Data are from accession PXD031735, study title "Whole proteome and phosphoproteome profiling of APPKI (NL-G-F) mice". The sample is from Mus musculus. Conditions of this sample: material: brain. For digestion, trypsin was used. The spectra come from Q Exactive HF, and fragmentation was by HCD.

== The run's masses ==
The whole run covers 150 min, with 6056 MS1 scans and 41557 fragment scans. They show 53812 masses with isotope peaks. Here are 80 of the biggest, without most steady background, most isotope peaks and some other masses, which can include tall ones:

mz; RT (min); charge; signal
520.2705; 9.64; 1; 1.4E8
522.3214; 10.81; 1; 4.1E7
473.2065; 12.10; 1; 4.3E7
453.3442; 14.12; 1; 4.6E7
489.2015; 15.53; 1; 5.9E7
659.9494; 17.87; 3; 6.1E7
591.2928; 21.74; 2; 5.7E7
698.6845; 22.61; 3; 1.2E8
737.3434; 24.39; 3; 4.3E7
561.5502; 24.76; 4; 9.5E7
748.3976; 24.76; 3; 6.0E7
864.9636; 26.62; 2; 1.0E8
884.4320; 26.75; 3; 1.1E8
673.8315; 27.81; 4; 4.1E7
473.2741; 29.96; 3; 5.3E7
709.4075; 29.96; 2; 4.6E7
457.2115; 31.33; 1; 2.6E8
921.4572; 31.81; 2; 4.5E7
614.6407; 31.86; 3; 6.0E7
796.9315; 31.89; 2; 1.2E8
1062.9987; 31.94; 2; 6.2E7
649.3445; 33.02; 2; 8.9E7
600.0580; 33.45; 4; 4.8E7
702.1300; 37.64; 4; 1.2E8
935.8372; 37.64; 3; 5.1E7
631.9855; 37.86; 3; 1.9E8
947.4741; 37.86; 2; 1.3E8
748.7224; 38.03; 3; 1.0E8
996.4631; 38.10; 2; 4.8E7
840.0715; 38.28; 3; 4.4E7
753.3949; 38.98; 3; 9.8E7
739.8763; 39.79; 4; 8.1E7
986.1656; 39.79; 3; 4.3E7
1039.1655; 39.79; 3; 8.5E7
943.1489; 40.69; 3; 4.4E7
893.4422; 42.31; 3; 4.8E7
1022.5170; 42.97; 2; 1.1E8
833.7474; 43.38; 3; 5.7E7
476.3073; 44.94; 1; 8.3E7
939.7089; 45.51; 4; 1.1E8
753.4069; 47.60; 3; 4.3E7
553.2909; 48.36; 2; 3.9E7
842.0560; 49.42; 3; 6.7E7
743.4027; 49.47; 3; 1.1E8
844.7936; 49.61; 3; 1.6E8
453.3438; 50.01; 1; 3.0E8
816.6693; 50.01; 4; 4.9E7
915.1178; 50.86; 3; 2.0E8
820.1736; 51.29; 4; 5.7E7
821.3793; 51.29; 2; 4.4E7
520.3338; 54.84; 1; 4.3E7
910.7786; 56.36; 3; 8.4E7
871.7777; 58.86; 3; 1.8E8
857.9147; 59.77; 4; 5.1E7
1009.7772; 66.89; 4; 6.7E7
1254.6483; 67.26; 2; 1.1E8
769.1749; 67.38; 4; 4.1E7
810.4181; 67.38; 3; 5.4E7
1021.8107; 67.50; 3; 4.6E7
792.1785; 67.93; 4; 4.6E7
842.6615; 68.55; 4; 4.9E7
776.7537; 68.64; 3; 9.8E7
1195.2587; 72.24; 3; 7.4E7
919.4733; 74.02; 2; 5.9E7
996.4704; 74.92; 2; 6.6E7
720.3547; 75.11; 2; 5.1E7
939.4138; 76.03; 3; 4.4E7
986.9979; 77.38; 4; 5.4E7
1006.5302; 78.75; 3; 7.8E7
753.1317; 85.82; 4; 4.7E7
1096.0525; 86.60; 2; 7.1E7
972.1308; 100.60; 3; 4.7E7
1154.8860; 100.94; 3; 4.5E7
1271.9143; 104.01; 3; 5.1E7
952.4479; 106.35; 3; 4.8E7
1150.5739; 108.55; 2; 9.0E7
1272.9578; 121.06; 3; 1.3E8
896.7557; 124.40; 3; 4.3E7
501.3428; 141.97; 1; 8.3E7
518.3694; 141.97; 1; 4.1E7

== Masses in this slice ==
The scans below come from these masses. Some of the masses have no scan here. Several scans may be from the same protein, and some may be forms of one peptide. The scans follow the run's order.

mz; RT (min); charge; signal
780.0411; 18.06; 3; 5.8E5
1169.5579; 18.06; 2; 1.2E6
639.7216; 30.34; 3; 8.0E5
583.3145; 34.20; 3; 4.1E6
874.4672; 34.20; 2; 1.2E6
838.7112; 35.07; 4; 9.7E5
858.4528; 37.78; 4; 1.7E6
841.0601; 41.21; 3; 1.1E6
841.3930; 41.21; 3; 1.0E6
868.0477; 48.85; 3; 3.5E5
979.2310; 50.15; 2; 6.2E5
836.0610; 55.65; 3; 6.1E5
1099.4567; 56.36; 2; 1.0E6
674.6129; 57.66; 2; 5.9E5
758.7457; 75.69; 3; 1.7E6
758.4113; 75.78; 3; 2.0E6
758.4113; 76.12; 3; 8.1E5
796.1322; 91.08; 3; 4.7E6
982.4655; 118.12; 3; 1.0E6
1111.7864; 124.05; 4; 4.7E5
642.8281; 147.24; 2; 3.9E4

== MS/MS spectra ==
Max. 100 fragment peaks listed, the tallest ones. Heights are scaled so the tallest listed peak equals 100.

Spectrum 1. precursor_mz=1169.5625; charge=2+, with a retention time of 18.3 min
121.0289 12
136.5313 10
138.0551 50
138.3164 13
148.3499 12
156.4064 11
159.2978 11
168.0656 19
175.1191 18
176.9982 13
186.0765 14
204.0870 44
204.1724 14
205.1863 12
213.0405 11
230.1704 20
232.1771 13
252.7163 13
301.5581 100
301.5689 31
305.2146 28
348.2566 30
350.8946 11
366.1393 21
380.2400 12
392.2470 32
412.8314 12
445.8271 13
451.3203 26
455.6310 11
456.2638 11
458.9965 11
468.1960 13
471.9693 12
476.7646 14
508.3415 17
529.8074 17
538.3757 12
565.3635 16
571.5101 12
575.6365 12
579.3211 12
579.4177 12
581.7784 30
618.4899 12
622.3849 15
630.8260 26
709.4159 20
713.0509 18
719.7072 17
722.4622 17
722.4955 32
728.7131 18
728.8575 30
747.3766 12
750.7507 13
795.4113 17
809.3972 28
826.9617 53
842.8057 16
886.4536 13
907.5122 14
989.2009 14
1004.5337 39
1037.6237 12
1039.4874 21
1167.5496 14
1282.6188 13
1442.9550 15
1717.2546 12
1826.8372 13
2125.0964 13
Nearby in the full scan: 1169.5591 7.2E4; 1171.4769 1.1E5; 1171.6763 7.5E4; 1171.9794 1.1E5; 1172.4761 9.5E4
Best candidate: [TMTpro]-SQSSDTEQPS[Phospho]PTSGGGK[TMTpro]
Match confidence: 0.98
Interpreted peaks:
- 392.2470: b1
- 809.3972: b5
- 305.2146: cleaved tag
- 451.3203: y1
- 1039.4874: b7
- 709.4159: y5
- 508.3415: y2
- 565.3635: y3
- 622.3849: y4
- 907.5122: y7
- 1167.5496: b8

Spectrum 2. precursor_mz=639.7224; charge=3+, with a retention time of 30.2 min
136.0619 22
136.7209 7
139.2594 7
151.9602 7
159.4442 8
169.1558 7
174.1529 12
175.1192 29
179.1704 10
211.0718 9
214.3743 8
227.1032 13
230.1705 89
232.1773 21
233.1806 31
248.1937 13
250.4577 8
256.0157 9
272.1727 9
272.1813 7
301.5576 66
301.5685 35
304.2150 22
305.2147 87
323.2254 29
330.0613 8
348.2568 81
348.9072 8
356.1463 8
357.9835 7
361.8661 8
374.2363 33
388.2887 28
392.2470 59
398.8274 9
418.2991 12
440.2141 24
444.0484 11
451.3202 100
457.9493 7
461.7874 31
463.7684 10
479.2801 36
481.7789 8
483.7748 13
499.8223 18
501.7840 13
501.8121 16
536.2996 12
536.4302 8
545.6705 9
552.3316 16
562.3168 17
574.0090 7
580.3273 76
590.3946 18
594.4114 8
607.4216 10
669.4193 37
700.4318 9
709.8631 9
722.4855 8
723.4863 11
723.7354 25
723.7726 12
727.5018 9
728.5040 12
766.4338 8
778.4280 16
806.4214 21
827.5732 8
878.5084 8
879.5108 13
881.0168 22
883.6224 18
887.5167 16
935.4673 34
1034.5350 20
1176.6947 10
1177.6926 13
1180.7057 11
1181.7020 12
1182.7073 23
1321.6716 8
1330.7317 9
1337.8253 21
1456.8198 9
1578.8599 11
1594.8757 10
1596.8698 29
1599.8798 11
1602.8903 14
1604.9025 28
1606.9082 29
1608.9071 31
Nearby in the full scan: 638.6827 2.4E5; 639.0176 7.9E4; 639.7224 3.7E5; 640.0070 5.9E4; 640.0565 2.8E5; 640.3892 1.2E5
Best candidate: [TMTpro]-SSTPEEVK[TMTpro]K[TMTpro]
Match confidence: 0.99
Interpreted peaks:
- 451.3202: y1
- 305.2147: cleaved tag
- 580.3273: b3
- 392.2470: b1
- 669.4193: y6++
- 479.2801: b2
- 935.4673: b6
- 806.4214: b5
- 1337.8253: y6
- 1034.5350: b7
- 883.6224: y2
- 562.3168: b3-H2O
- 552.3316: a3
- 778.4280: a5
- 887.5167: internal PEEVK[TMTpro]
- 356.1463: internal PEE

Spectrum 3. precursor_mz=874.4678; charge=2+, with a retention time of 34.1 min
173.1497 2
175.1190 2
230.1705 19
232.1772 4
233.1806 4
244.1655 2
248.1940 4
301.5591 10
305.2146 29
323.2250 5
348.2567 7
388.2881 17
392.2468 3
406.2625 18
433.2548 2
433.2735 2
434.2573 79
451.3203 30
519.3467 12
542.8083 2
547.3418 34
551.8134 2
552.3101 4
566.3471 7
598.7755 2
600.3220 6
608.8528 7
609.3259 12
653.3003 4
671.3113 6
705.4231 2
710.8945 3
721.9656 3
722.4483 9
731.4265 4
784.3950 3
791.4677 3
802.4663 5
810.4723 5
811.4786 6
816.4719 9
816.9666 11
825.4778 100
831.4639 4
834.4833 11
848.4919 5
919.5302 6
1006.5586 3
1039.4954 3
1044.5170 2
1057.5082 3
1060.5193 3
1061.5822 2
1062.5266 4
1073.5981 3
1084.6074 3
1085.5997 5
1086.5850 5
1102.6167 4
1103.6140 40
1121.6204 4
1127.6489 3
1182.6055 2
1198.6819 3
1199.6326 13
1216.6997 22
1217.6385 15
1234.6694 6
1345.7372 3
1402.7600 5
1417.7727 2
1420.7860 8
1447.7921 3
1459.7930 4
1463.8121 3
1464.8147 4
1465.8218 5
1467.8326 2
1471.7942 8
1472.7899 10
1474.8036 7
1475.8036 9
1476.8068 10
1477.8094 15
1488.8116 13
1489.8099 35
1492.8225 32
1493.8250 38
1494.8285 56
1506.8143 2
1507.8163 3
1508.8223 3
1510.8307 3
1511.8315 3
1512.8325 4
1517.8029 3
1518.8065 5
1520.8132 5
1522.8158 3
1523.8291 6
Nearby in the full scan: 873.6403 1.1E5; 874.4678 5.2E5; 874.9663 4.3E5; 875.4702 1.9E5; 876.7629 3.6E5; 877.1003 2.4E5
Best candidate: [TMTpro]-ELPSAGS[Phospho]RDK[TMTpro]
Match confidence: 0.99
Interpreted peaks:
- 825.4778: precursor-H3PO4++
- 434.2573: b1
- 1103.6140: y8-H3PO4
- 547.3418: b2
- 451.3203: y1
- 305.2146: cleaved tag
- 1216.6997: y9-H3PO4
- 406.2625: a1
- 1199.6326: b9-H3PO4
- 519.3467: a2
- 722.4483: y3
- 608.8528: y9-H3PO4++
- 566.3471: y2
- 600.3220: b9-H3PO4++
- 919.5302: y6-H3PO4
- 802.4663: b5
- 848.4919: y5-H3PO4
- 731.4265: b4
- 552.3101: y8-H3PO4++
- 1006.5586: y7-H3PO4
- 791.4677: y4-H3PO4
- 1084.6074: b8-H3PO4
- 542.8083: b8-H3PO4++
- 705.4231: y3-NH3

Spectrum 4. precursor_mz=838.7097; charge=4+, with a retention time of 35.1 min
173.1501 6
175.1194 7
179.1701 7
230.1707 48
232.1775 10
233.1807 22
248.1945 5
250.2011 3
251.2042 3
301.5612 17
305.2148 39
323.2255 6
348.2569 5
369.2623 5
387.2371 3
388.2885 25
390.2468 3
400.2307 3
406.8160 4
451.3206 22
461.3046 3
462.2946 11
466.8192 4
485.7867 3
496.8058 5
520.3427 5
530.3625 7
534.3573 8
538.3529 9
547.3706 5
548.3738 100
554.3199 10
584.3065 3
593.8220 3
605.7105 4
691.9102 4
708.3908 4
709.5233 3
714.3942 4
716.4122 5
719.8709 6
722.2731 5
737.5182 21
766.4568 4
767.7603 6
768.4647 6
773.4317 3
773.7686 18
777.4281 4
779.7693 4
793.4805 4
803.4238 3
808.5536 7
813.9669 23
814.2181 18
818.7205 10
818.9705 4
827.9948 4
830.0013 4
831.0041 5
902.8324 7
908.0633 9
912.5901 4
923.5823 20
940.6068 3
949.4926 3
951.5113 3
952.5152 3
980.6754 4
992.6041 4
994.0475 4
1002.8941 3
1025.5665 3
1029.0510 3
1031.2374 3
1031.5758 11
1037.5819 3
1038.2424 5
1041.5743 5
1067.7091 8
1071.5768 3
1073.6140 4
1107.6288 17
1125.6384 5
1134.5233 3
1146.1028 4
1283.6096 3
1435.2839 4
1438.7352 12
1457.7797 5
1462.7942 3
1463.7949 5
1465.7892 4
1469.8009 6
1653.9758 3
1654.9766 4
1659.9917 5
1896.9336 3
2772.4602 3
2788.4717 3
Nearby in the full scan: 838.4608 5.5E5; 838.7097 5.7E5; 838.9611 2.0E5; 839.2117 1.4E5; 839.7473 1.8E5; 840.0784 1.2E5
Best candidate: [TMTpro]-K[TMTpro]ADS[Phospho]DSEDK[TMTpro]GEESK[TMTpro]PK[TMTpro] as its M+1 isotope
Match confidence: 0.98
Interpreted peaks:
- 548.3738: y2
- 305.2148: cleaved tag
- 813.9669: precursor-H3PO4++++
- 451.3206: y1
- 737.5182: b1
- 923.5823: b3
- 814.2181: precursor-H3PO4++++ isotope
- 1107.6288: b5-H3PO4
- 1438.7352: b8-H3PO4
- 462.2946: b3++
- 554.3199: b5-H3PO4++
- 908.0633: y8++
- 1067.7091: y4
- 534.3573: y4++
- 530.3625: y2-H2O
- 808.5536: b2
- 719.8709: b8-H3PO4++
- 369.2623: b1++
- 496.8058: b4-H3PO4++
- 980.6754: y3
- 1073.6140: y11++
- 691.9102: y7++
- 605.7105: y8+++
- 992.6041: b4-H3PO4
- 709.5233: a1
- 1029.0510: b11-H3PO4++

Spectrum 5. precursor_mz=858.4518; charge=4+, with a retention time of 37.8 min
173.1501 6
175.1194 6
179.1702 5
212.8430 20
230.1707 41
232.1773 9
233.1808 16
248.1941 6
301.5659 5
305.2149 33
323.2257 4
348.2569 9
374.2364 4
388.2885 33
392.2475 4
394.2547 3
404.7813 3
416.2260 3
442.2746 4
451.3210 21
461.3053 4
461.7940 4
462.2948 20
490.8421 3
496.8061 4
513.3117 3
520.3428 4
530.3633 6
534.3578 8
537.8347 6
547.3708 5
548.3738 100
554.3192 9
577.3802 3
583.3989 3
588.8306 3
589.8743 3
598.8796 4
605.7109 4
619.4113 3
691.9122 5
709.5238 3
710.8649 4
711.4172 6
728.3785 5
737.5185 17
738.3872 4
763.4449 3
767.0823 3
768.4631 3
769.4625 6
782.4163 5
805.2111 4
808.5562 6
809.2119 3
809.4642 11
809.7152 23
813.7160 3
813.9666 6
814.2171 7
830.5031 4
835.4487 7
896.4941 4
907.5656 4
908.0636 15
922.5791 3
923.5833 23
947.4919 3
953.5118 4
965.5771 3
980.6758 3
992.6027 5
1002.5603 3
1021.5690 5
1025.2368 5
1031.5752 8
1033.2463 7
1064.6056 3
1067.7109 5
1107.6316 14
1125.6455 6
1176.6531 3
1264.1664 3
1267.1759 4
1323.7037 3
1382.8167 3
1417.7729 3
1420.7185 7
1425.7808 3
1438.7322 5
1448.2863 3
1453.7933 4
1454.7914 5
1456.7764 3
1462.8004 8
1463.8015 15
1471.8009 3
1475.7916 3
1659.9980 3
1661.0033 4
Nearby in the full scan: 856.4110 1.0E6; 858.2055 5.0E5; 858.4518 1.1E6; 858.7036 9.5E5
Best candidate: [TMTpro]-K[TMTpro]ADS[Phospho]DS[Phospho]EDK[TMTpro]GEESK[TMTpro]PK[TMTpro]
Match confidence: 0.99
Interpreted peaks:
- 548.3738: y2
- 305.2149: cleaved tag
- 923.5833: b3
- 451.3210: y1
- 462.2948: b3++
- 737.5185: b1
- 908.0636: y8++
- 1107.6316: b5-H3PO4
- 554.3192: b5-H3PO4++
- 534.3578: y4++
- 808.5562: b2
- 530.3633: y2-H2O
- 1067.7109: y4
- 691.9122: y7++
- 992.6027: b4-H3PO4
- 598.8796: y5++
- 496.8061: b4-H3PO4++
- 605.7109: y8+++
- 404.7813: b2++
- 1064.6056: y11-H3PO4++
- 980.6758: y3
- 709.5238: a1
- 1382.8167: y7
- 589.8743: y5-H2O++
- 490.8421: y3++
- 965.5771: y9++

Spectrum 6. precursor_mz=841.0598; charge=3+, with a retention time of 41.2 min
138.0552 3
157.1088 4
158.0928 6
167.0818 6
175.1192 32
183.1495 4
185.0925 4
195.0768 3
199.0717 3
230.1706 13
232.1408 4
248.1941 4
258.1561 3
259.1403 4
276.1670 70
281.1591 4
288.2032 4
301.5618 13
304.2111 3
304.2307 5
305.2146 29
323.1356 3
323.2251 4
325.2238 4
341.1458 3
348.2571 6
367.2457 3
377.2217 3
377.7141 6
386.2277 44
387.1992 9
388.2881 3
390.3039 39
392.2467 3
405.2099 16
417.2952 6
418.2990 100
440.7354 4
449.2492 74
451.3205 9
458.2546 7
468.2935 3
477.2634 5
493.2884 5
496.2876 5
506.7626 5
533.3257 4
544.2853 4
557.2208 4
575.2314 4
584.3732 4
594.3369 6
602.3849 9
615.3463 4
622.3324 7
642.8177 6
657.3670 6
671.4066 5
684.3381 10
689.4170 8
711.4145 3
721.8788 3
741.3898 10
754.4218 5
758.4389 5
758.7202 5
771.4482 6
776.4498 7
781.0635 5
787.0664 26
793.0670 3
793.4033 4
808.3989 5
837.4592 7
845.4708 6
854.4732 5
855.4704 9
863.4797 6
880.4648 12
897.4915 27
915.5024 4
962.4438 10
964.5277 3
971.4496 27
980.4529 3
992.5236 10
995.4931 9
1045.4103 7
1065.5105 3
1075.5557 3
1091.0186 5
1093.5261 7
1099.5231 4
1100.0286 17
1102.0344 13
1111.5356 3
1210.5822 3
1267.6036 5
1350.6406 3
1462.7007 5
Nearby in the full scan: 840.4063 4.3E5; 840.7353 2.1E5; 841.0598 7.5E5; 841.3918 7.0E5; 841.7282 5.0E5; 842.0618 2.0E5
Best candidate: [TMTpro]-LPSSSSEM[Oxidation]GSQDGS[Phospho]PLRETR
Match confidence: 0.98
Interpreted peaks:
- 418.2990: b1
- 449.2492: y8-H3PO4++
- 276.1670: y2
- 386.2277: y6++
- 390.3039: a1
- 175.1192: y1
- 305.2146: cleaved tag
- 897.4915: y8-H3PO4
- 405.2099: y3
- 992.5236: b7
- 387.1992: y3-H2O
- 602.3849: b3
- 689.4170: b4
- 776.4498: b5
- 771.4482: y6
- 863.4797: b6
- 158.0928: y1-NH3
- 167.0818: internal PS-H2O
- 377.7141: y6-NH3++
- 657.3670: y5-NH3
- 845.4708: b6-H2O
- 642.8177: y12-H3PO4++
- 808.3989: precursor-H3PO4+++
- 671.4066: b4-H2O
- 496.2876: internal PLRE
- 506.7626: y9-H3PO4++
- 754.4218: y6-NH3
- 758.4389: b5-H2O
- 1462.7007: b12-CH4SO
- 544.2853: y4-NH3
- 157.1088: y1-H2O
- 584.3732: b3-H2O
- 185.0925: internal PS
- 259.1403: y2-NH3
- 281.1591: y4++
- 575.2314: internal PSSSSE
- 258.1561: y2-H2O
- 964.5277: a7
- 367.2457: internal PLR
- 377.2217: y6-H2O++
- 1075.5557: b8-CH4SO

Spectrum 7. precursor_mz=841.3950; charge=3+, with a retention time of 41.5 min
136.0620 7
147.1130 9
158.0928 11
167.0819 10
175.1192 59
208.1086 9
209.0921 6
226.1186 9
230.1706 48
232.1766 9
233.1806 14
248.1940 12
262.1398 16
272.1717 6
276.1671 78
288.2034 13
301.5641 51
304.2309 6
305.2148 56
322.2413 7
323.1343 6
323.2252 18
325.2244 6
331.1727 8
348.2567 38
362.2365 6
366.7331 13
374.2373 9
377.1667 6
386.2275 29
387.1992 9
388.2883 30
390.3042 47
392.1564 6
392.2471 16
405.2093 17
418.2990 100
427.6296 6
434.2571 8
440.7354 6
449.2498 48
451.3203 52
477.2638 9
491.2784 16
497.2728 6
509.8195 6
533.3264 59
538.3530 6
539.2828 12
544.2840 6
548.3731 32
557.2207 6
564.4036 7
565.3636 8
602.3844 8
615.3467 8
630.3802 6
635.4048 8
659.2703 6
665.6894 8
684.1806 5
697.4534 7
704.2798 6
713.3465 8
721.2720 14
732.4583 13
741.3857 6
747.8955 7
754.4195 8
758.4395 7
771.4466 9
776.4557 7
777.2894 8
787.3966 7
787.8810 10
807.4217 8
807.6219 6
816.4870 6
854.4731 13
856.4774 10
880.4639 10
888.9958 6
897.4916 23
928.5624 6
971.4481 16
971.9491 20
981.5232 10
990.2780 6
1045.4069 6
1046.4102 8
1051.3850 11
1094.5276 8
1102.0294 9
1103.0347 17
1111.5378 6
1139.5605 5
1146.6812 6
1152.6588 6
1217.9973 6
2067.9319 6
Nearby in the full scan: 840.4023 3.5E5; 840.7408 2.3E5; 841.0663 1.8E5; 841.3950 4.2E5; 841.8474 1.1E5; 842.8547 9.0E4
Best candidate: [TMTpro]-LPSSSSEM[Oxidation]GSQDGS[Phospho]PLRETR as its M+1 isotope
Match confidence: 0.90
Interpreted peaks:
- 418.2990: b1
- 276.1671: y2
- 175.1192: y1
- 305.2148: cleaved tag
- 449.2498: y8-H3PO4++
- 390.3042: a1
- 386.2275: y6++
- 897.4916: y8-H3PO4
- 405.2093: y3
- 158.0928: y1-NH3
- 387.1992: y3-H2O
- 771.4466: y6
- 602.3844: b3
- 754.4195: y6-NH3
- 776.4557: b5
- 758.4395: b5-H2O
- 544.2840: y4-NH3
- 1139.5605: b8

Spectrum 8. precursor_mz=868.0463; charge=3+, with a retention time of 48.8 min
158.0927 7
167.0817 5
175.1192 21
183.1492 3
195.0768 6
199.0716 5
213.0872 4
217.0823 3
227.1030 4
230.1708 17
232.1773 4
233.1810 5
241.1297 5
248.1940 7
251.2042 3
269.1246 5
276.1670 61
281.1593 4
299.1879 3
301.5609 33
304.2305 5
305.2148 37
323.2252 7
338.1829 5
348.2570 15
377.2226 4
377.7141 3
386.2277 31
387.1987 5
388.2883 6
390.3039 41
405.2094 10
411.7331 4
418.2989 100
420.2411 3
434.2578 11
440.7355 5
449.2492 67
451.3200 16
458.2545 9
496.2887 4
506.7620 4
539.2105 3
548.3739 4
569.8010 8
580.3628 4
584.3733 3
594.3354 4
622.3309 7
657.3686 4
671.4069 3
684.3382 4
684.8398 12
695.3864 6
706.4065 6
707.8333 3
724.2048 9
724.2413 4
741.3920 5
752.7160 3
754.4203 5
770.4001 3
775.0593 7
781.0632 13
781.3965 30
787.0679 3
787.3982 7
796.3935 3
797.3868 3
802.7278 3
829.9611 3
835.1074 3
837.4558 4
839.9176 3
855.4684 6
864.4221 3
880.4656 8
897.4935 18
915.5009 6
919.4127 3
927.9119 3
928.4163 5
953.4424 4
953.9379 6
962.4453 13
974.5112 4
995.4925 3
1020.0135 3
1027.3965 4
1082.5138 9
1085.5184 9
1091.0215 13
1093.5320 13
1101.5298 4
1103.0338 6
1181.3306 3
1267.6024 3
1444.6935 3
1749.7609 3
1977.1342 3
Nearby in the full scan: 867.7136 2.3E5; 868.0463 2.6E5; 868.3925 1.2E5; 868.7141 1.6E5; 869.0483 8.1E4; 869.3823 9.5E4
Best candidate: [TMTpro]-LPS[Phospho]SSSEM[Oxidation]GSQDGS[Phospho]PLRETR as its M+1 isotope
Match confidence: 0.35
Not ruled out: [TMTpro]-LPSS[Phospho]SSEM[Oxidation]GSQDGS[Phospho]PLRETR as its M+1 isotope, probability 0.20; [TMTpro]-LPSSS[Phospho]SEM[Oxidation]GSQDGS[Phospho]PLRETR as its M+1 isotope, probability 0.20; [TMTpro]-LPSSSS[Phospho]EM[Oxidation]GSQDGS[Phospho]PLRETR as its M+1 isotope, probability 0.15
Same sequence; the site is what is uncertain.
Interpreted peaks for the first candidate:
- 418.2989: b1
- 449.2492: y8-H3PO4++
- 276.1670: y2
- 390.3039: a1
- 305.2148: cleaved tag
- 386.2277: y6++
- 175.1192: y1
- 897.4935: y8-H3PO4
- 405.2094: y3
- 158.0927: y1-NH3
- 387.1987: y3-H2O
- 754.4203: y6-NH3
- 199.0716: internal SE-H2O
- 657.3686: y5-NH3
- 506.7620: y9-H3PO4++
- 281.1593: y4++
- 974.5112: b7-H3PO4
- 496.2887: internal PLRE
- 377.2226: y6-H2O++
- 671.4069: b4-H3PO4
- 217.0823: internal SE
- 377.7141: y6-NH3++
- 584.3733: b3-H3PO4

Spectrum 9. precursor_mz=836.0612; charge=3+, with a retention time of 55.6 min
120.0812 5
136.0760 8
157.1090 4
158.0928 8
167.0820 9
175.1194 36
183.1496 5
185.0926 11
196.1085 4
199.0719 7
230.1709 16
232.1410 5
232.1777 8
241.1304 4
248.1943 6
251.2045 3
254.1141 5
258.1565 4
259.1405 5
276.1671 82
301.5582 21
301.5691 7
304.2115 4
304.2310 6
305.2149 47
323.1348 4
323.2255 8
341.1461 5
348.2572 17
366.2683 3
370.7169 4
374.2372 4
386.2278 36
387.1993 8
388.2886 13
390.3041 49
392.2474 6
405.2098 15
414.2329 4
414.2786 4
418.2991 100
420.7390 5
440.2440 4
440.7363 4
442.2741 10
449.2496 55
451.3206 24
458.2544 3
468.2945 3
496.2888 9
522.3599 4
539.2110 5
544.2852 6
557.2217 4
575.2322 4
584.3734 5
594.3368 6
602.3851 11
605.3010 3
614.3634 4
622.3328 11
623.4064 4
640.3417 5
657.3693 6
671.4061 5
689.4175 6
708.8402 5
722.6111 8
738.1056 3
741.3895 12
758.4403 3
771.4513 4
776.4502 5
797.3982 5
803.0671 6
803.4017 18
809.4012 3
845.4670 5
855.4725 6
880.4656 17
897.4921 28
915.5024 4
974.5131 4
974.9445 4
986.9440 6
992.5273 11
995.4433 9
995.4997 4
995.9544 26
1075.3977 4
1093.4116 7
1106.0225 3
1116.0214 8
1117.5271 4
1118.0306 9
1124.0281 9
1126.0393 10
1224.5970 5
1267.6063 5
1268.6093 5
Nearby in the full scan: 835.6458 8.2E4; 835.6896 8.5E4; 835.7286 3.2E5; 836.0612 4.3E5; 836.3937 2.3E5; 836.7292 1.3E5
Best candidate: [TMTpro]-LPSSSSEMGSQDGS[Phospho]PLRETR as its M+1 isotope
Match confidence: 0.98
Interpreted peaks:
- 418.2991: b1
- 276.1671: y2
- 449.2496: y8-H3PO4++
- 390.3041: a1
- 305.2149: cleaved tag
- 175.1194: y1
- 386.2278: y6++
- 897.4921: y8-H3PO4
- 803.4017: precursor-H3PO4+++ isotope
- 405.2098: y3
- 185.0926: internal PS
- 992.5273: b7
- 602.3851: b3
- 995.4433: y19-H3PO4++
- 167.0820: internal PS-H2O
- 496.2888: internal PLRE
- 158.0928: y1-NH3
- 387.1993: y3-H2O
- 689.4175: b4
- 803.0671: precursor-H3PO4+++
- 544.2852: y4-NH3
- 657.3693: y5-NH3
- 845.4670: b6-H2O
- 671.4061: b4-H2O
- 776.4502: b5
- 259.1405: y2-NH3
- 420.7390: y7-H3PO4++
- 584.3734: b3-H2O
- 974.5131: b7-H2O
- 575.2322: internal PSSSSE
- 157.1090: y1-H2O
- 258.1565: y2-H2O
- 771.4513: y6
- 758.4403: b5-H2O

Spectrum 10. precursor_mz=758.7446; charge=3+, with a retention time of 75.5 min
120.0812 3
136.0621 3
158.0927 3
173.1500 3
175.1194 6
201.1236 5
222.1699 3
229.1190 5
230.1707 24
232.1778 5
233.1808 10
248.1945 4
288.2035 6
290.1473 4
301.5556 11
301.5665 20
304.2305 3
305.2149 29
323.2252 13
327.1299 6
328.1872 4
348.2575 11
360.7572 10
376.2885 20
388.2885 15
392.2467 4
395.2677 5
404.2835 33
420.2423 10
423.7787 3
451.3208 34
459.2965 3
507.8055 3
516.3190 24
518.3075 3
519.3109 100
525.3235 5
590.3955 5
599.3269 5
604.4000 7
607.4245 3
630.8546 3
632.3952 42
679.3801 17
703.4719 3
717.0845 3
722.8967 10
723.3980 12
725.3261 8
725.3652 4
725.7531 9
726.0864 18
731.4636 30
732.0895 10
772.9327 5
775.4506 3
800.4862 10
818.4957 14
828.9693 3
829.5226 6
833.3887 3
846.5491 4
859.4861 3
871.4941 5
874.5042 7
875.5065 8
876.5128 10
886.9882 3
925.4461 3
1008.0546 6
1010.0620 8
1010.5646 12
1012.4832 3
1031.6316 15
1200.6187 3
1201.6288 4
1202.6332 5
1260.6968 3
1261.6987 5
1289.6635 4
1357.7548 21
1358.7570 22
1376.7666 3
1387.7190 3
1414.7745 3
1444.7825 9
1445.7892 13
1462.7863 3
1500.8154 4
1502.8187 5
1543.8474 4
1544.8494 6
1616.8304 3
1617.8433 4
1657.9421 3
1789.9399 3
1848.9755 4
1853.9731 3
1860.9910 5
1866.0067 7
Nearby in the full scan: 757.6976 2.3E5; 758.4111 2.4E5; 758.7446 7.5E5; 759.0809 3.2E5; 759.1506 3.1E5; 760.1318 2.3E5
Best candidate: [TMTpro]-VDIVSPGGDNAGS[Phospho]LRK[TMTpro] as its M+1 isotope
Match confidence: 0.99
Interpreted peaks:
- 519.3109: b2
- 632.3952: b3
- 451.3208: y1
- 404.2835: b1
- 731.4636: b4
- 305.2149: cleaved tag
- 516.3190: y7-H3PO4++
- 1358.7570: y11-H3PO4 isotope
- 1357.7548: y11-H3PO4
- 376.2885: a1
- 726.0864: precursor-H3PO4+++ isotope
- 679.3801: y11-H3PO4++
- 1031.6316: y7-H3PO4
- 818.4957: b5
- 1445.7892: y12-H3PO4 isotope
- 723.3980: y12-H3PO4++ isotope
- 360.7572: y3++
- 722.8967: y12-H3PO4++
- 800.4862: b5-H2O
- 1444.7825: y12-H3PO4
- 725.7531: precursor-H3PO4+++
- 604.4000: a3
- 327.1299: internal PGGD
- 1544.8494: y13-H3PO4 isotope
- 201.1236: internal DI-CO
- 590.3955: y2-NH3
- 229.1190: internal DI
- 1261.6987: y10-H3PO4 isotope
- 395.2677: y4-H3PO4++
- 1543.8474: y13-H3PO4
- 328.1872: internal DIV
- 846.5491: y5-H3PO4
- 423.7787: y5-H3PO4++
- 459.2965: y6-H3PO4++
- 828.9693: y14-H3PO4++
- 703.4719: a4
- 630.8546: y10-H3PO4++
- 1260.6968: y10-H3PO4
- 607.4245: y2

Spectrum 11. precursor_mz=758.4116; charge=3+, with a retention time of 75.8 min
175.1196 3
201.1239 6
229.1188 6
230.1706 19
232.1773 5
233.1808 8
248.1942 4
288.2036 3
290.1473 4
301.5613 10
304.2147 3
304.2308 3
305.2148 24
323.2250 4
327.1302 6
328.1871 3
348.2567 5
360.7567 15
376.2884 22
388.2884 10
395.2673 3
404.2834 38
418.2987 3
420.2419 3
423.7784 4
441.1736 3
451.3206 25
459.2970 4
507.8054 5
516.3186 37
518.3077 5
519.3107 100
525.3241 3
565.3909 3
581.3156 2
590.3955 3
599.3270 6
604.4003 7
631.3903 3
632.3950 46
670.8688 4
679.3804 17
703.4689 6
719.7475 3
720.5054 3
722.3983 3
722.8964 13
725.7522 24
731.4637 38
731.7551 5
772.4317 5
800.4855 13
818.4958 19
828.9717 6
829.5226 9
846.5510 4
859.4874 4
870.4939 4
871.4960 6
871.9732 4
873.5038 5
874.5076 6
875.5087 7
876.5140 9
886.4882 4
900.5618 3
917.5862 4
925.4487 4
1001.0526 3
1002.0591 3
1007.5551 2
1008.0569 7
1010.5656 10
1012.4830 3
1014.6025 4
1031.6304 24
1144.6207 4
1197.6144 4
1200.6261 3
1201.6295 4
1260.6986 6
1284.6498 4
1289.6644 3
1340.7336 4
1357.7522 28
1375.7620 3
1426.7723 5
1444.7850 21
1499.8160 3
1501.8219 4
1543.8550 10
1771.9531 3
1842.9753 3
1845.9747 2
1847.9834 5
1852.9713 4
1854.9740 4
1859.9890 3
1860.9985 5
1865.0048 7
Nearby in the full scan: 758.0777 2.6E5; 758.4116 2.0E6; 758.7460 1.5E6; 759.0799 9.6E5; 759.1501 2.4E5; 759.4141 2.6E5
Best candidate: [TMTpro]-VDIVSPGGDNAGS[Phospho]LRK[TMTpro]
Match confidence: 0.99
Interpreted peaks:
- 519.3107: b2
- 632.3950: b3
- 731.4637: b4
- 404.2834: b1
- 516.3186: y7-H3PO4++
- 1357.7522: y11-H3PO4
- 451.3206: y1
- 1031.6304: y7-H3PO4
- 305.2148: cleaved tag
- 725.7522: precursor-H3PO4+++
- 376.2884: a1
- 1444.7850: y12-H3PO4
- 818.4958: b5
- 679.3804: y11-H3PO4++
- 360.7567: y3++
- 800.4855: b5-H2O
- 722.8964: y12-H3PO4++
- 1543.8550: y13-H3PO4
- 604.4003: a3
- 327.1302: internal PGGD
- 229.1188: internal DI
- 828.9717: y14-H3PO4++
- 201.1239: internal DI-CO
- 1260.6986: y10-H3PO4
- 703.4689: a4
- 772.4317: y13-H3PO4++
- 459.2970: y6-H3PO4++
- 1144.6207: b9
- 846.5510: y5-H3PO4
- 886.4882: y15-H3PO4++
- 423.7784: y5-H3PO4++
- 917.5862: y6-H3PO4
- 304.2147: y2++
- 328.1871: internal DIV
- 441.1736: internal PGGDN
- 395.2673: y4-H3PO4++
- 590.3955: y2-NH3
- 1771.9531: y15-H3PO4
- 720.5054: y3

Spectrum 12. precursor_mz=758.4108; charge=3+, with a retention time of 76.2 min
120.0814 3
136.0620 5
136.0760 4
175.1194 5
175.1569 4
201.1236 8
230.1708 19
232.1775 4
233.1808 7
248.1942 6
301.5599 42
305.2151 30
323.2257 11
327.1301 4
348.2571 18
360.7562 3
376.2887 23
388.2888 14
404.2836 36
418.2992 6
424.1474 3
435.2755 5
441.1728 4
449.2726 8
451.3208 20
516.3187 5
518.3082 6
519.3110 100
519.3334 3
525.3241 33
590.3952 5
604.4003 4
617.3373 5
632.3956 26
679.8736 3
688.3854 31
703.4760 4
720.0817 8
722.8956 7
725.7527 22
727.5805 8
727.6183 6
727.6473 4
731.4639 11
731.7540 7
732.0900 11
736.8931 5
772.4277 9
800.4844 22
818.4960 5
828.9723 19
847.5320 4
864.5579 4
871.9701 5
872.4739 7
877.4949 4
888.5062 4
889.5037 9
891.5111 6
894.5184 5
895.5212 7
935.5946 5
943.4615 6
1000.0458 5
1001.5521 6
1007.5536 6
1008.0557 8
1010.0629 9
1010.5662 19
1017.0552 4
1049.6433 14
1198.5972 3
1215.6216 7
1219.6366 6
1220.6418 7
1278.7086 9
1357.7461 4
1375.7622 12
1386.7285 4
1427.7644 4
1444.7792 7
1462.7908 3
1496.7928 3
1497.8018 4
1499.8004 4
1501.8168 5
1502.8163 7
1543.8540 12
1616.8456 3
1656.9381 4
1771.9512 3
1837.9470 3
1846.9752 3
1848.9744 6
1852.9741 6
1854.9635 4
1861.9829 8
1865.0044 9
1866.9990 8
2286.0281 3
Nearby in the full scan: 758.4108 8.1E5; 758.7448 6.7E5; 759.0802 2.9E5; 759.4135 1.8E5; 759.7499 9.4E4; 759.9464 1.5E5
The same precursor as scan 11 and at about the same time. A modification may sit on another residue here, which would move the fragments between the two sites. Recurring here: scan 11's b1, b2, b3, b4, y1 and y3++.
Best candidate: [TMTpro]-VDIVS[Phospho]PGGDNAGSLRK[TMTpro]
Match confidence: 0.99
Interpreted peaks:
- 519.3110: b2
- 404.2836: b1
- 525.3241: y7++
- 688.3854: y11++
- 305.2151: cleaved tag
- 632.3956: b3
- 376.2887: a1
- 725.7527: precursor-H3PO4+++
- 800.4844: b5-H3PO4
- 451.3208: y1
- 828.9723: y14-H3PO4++
- 1049.6433: y7
- 1543.8540: y13-H3PO4
- 1375.7622: y11
- 731.4639: b4
- 1278.7086: y10
- 772.4277: y13-H3PO4++
- 201.1236: internal SL
- 1444.7792: y12-H3PO4
- 722.8956: y12-H3PO4++
- 590.3952: y2-NH3
- 516.3187: y7-H2O++
- 935.5946: y6
- 864.5579: y5
- 441.1728: internal PGGDN
- 1357.7461: y11-H2O
- 1656.9381: y14-H3PO4
- 703.4760: y3-NH3
- 604.4003: a3
- 327.1301: internal PGGD
- 847.5320: y5-NH3
- 679.8736: y11-NH3++
- 360.7562: y3++
- 1771.9512: y15-H3PO4

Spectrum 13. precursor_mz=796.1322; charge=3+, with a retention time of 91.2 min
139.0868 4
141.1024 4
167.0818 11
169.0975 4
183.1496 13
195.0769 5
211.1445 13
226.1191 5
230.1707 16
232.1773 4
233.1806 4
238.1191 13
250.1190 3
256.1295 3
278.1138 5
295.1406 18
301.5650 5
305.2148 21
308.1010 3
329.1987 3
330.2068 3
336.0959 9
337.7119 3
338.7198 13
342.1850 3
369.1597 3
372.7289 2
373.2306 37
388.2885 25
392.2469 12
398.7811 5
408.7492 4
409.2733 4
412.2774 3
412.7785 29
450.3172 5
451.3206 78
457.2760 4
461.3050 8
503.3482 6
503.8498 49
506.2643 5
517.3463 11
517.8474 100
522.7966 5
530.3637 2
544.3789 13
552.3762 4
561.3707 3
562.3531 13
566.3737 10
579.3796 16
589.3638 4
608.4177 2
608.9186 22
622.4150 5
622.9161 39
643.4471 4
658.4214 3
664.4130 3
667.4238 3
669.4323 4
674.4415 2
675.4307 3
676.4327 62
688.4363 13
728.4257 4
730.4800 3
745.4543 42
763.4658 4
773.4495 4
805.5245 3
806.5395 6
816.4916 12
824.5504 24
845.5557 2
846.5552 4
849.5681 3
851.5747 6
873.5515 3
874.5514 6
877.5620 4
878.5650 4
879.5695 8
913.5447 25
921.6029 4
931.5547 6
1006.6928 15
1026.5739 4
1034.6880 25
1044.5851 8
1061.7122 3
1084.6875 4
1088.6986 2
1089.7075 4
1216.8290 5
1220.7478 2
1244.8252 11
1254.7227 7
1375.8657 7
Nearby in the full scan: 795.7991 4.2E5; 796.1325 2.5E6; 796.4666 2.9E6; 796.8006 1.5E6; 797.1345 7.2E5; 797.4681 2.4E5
Best candidate: [TMTpro]-SK[TMTpro]PIPIMPAS[Phospho]PQK[TMTpro]
Match confidence: 0.99
Interpreted peaks:
- 517.8474: b4++
- 451.3206: y1
- 676.4327: y3
- 745.4543: y4-H3PO4
- 622.9161: b6++
- 373.2306: y4-H3PO4++
- 412.7785: b2++
- 1034.6880: b4
- 913.5447: y6-H3PO4
- 824.5504: b2
- 305.2148: cleaved tag
- 579.3796: y2
- 1006.6928: a4
- 183.1496: internal PI-CO
- 338.7198: y3++
- 688.4363: b7++
- 562.3531: y2-NH3
- 211.1445: internal PI
- 392.2469: b1
- 816.4916: y5-H3PO4
- 1244.8252: b6
- 566.3737: b5++
- 336.0959: internal PAS[Phospho]
- 461.3050: b3++
- 1044.5851: y7-H3PO4
- 1254.7227: y9-H3PO4
- 1375.8657: b7
- 806.5395: b2-H2O
- 1216.8290: a6
- 522.7966: y7-H3PO4++
- 226.1191: internal PQ
- 506.2643: y6++
- 408.7492: y5-H3PO4++
- 141.1024: internal PA-CO
- 169.0975: internal PA
- 921.6029: b3
- 643.4471: internal K[TMTpro]PI
- 457.2760: y6-H3PO4++
- 763.4658: precursor-H3PO4+++
- 342.1850: internal PIM
- 561.3707: y2-H2O
- 658.4214: y3-H2O
- 330.2068: y3-NH3++
- 530.3637: internal K[TMTpro]P

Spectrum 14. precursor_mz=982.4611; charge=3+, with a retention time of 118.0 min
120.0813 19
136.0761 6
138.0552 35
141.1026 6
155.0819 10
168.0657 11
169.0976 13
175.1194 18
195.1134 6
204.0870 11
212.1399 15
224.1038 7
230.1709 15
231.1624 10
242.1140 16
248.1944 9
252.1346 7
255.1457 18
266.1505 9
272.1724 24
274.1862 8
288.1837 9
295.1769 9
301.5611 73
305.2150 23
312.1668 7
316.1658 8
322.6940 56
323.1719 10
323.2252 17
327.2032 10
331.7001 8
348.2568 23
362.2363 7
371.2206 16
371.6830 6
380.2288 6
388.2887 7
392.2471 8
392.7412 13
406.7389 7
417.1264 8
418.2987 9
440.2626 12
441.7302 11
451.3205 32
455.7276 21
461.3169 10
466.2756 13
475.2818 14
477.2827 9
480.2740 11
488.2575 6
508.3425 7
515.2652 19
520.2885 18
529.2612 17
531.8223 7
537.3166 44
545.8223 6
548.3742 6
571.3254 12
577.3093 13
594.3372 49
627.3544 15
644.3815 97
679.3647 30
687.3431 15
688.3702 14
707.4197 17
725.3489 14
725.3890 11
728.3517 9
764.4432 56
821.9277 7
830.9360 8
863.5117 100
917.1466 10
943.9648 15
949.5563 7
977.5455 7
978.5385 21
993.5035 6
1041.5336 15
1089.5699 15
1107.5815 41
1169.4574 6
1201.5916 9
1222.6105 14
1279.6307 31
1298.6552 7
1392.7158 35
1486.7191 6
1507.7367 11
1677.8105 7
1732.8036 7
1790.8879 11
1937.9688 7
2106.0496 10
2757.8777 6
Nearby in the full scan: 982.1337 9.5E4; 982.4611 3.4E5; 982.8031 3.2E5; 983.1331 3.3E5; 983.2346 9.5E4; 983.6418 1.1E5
Best candidate: [TMTpro]-RNS[Phospho]PAFLST[Phospho]DLGDEDVGLGPPAPR
Match confidence: 0.50
Not ruled out: [TMTpro]-RNS[Phospho]PAFLS[Phospho]TDLGDEDVGLGPPAPR, probability 0.45
Same sequence; the site is what is uncertain.
Interpreted peaks for the first candidate:
- 863.5117: y9
- 644.3815: b3-H3PO4
- 764.4432: y8
- 322.6940: b3-H3PO4++
- 594.3372: y6
- 537.3166: y5
- 1107.5815: y11
- 1392.7158: y14
- 1279.6307: y13
- 272.1724: y2
- 305.2150: cleaved tag
- 455.7276: b5++
- 978.5385: y10
- 120.0813: Imm-F
- 255.1457: y2-NH3
- 520.2885: y5-NH3
- 175.1194: y1
- 529.2612: b6++
- 707.4197: y7
- 371.2206: b4-H3PO4++
- 1089.5699: y11-H2O
- 1222.6105: y12
- 577.3093: y6-NH3
- 169.0976: internal PA
- 440.2626: y4
- 1790.8879: y18-H3PO4
- 1507.7367: y15
- 480.2740: b6-H3PO4++
- 231.1624: b1++
- 2106.0496: y21-H3PO4
- 327.2032: internal VGLG
- 323.1719: internal GPPA
- 155.0819: internal GP
- 461.3169: b1
- 266.1505: internal PPA
- 288.1837: b2++
- 728.3517: b10-H3PO4++
- 417.1264: internal GDED
- 316.1658: internal PAF
- 1937.9688: y19-H3PO4
- 252.1346: internal GPP
- 406.7389: b5-H3PO4++
- 1677.8105: y17-H3PO4
- 195.1134: internal PP
- 371.6830: b3++
- 141.1026: internal PA-CO

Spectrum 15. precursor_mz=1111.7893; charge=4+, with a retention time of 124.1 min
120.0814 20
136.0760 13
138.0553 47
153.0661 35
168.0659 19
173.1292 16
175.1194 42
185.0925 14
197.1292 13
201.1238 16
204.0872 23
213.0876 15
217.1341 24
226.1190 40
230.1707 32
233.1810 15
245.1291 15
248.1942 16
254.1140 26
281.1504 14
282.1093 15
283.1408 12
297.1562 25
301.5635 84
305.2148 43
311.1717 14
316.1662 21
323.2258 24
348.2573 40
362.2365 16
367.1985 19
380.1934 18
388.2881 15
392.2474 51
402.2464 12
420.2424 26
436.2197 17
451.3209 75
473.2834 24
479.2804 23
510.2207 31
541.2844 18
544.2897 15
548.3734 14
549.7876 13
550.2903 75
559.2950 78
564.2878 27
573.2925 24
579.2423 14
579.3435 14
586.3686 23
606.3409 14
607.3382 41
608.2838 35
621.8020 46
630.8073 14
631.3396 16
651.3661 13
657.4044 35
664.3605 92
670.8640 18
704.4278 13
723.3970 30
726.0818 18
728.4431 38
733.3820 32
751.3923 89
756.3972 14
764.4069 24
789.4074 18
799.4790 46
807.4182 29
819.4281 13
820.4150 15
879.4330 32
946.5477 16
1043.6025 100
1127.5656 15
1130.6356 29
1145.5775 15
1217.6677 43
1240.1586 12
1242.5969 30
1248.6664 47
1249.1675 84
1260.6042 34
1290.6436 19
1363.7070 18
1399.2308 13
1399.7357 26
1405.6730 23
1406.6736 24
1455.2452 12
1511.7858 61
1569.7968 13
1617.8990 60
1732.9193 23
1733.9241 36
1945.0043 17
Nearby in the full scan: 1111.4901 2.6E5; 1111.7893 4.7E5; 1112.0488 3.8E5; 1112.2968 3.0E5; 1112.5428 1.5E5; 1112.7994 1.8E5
Best candidate: [TMTpro]-SSQGSS[Phospho]M[Oxidation]EIDPQATEPGQLRPDDSLTVSSPFAAAIAGAVR
Match confidence: 0.90
Not ruled out: [TMTpro]-SSQGS[Phospho]SM[Oxidation]EIDPQATEPGQLRPDDSLTVSSPFAAAIAGAVR, probability 0.05
Same sequence; the site is what is uncertain.
Interpreted peaks for the first candidate:
- 1043.6025: y11
- 664.3605: b4
- 751.3923: b5
- 1249.1675: y25++ isotope
- 1511.7858: y30++
- 1617.8990: y17
- 392.2474: b1
- 1248.6664: y25++
- 799.4790: y9
- 1217.6677: y13
- 305.2148: cleaved tag
- 175.1194: y1
- 607.3382: b3
- 728.4431: y8
- 1733.9241: y18 isotope
- 657.4044: y7
- 733.3820: b5-H2O
- 723.3970: a5
- 1130.6356: y12
- 1399.7357: y28++ isotope
- 297.1562: internal PQA
- 473.2834: y5
- 1732.9193: y18
- 586.3686: y6
- 479.2804: b2
- 316.1662: internal PFA
- 120.0814: Imm-F
- 1363.7070: y27++
- 1945.0043: y20
- 946.5477: y10
- 820.4150: b6-H3PO4
- 579.3435: a3
- 1399.2308: y28++
- 1240.1586: y25-NH3++
- 402.2464: y4
- 283.1408: internal PGQ

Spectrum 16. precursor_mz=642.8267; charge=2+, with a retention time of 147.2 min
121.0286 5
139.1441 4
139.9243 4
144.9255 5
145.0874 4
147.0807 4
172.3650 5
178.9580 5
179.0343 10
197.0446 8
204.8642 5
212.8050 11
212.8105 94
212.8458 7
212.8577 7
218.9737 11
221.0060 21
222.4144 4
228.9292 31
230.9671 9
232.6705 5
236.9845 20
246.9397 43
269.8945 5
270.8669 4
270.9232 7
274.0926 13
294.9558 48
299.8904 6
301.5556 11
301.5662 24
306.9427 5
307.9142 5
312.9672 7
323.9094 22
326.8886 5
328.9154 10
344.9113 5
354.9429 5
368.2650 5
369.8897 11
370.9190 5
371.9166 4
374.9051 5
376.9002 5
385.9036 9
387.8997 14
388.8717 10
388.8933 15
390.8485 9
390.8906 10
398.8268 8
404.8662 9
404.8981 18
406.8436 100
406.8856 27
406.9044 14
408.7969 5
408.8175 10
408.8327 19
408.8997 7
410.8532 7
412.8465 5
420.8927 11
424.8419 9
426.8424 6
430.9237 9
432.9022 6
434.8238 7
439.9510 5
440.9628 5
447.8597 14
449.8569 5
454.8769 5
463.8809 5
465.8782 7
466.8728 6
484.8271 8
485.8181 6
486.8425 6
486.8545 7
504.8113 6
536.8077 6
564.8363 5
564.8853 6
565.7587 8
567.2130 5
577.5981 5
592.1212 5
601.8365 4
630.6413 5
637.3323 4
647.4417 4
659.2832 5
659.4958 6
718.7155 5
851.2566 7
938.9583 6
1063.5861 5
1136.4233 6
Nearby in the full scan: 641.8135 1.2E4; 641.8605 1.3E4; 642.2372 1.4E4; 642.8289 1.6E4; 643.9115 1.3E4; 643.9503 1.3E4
Best candidate: not identified

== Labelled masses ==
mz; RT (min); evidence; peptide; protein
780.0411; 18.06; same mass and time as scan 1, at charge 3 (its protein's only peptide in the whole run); [TMTpro]-SQSSDTEQPS[Phospho]PTSGGGK[TMTpro]; Eif4b (rests on one peptide)
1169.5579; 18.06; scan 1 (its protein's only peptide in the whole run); [TMTpro]-SQSSDTEQPS[Phospho]PTSGGGK[TMTpro]; Eif4b (rests on one peptide)
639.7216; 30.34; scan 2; [TMTpro]-SSTPEEVK[TMTpro]K[TMTpro]; Cfl1
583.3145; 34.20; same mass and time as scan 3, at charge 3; [TMTpro]-ELPSAGS[Phospho]RDK[TMTpro]; Dnm1l
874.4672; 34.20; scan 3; [TMTpro]-ELPSAGS[Phospho]RDK[TMTpro]; Dnm1l
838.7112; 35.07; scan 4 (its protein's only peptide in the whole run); [TMTpro]-K[TMTpro]ADS[Phospho]DSEDK[TMTpro]GEESK[TMTpro]PK[TMTpro] as its M+1 isotope; Cbx1 (rests on one peptide)
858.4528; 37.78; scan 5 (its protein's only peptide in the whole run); [TMTpro]-K[TMTpro]ADS[Phospho]DS[Phospho]EDK[TMTpro]GEESK[TMTpro]PK[TMTpro]; Cbx1 (rests on one peptide)
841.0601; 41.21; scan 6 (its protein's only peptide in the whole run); [TMTpro]-LPSSSSEM[Oxidation]GSQDGS[Phospho]PLRETR; Ggt7 (rests on one peptide)
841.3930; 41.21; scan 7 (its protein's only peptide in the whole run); [TMTpro]-LPSSSSEM[Oxidation]GSQDGS[Phospho]PLRETR as its M+1 isotope; Ggt7 (rests on one peptide)
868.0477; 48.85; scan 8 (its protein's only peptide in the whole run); [TMTpro]-LPS[Phospho]SSSEM[Oxidation]GSQDGS[Phospho]PLRETR as its M+1 isotope (site uncertain); Ggt7 (rests on one peptide)
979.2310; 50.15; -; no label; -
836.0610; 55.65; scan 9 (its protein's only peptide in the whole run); [TMTpro]-LPSSSSEMGSQDGS[Phospho]PLRETR as its M+1 isotope; Ggt7 (rests on one peptide)
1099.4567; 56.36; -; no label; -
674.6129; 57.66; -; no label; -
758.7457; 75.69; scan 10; [TMTpro]-VDIVSPGGDNAGS[Phospho]LRK[TMTpro] as its M+1 isotope; Gprin1
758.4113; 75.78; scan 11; [TMTpro]-VDIVSPGGDNAGS[Phospho]LRK[TMTpro]; Gprin1
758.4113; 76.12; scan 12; [TMTpro]-VDIVS[Phospho]PGGDNAGSLRK[TMTpro]; Gprin1
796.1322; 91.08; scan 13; [TMTpro]-SK[TMTpro]PIPIMPAS[Phospho]PQK[TMTpro]; Dnm1l
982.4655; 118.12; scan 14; [TMTpro]-RNS[Phospho]PAFLST[Phospho]DLGDEDVGLGPPAPR (site uncertain); Shank2
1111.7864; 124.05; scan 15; [TMTpro]-SSQGSS[Phospho]M[Oxidation]EIDPQATEPGQLRPDDSLTVSSPFAAAIAGAVR (site uncertain); Shank2
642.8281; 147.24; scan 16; no label; -

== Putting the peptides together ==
- Scans 3 and 13: 2 peptides of Dynamin-1-like protein (Dnm1l, Q8K1M6). These scans cover residues 523-532 and 607-619 of its 736 residues.
- Scans 14 and 15: 2 peptides of SH3 and multiple ankyrin repeat domains protein 2 (Shank2, Q80Z38). These scans cover residues 673-712 and 722-745 of its 1476 residues.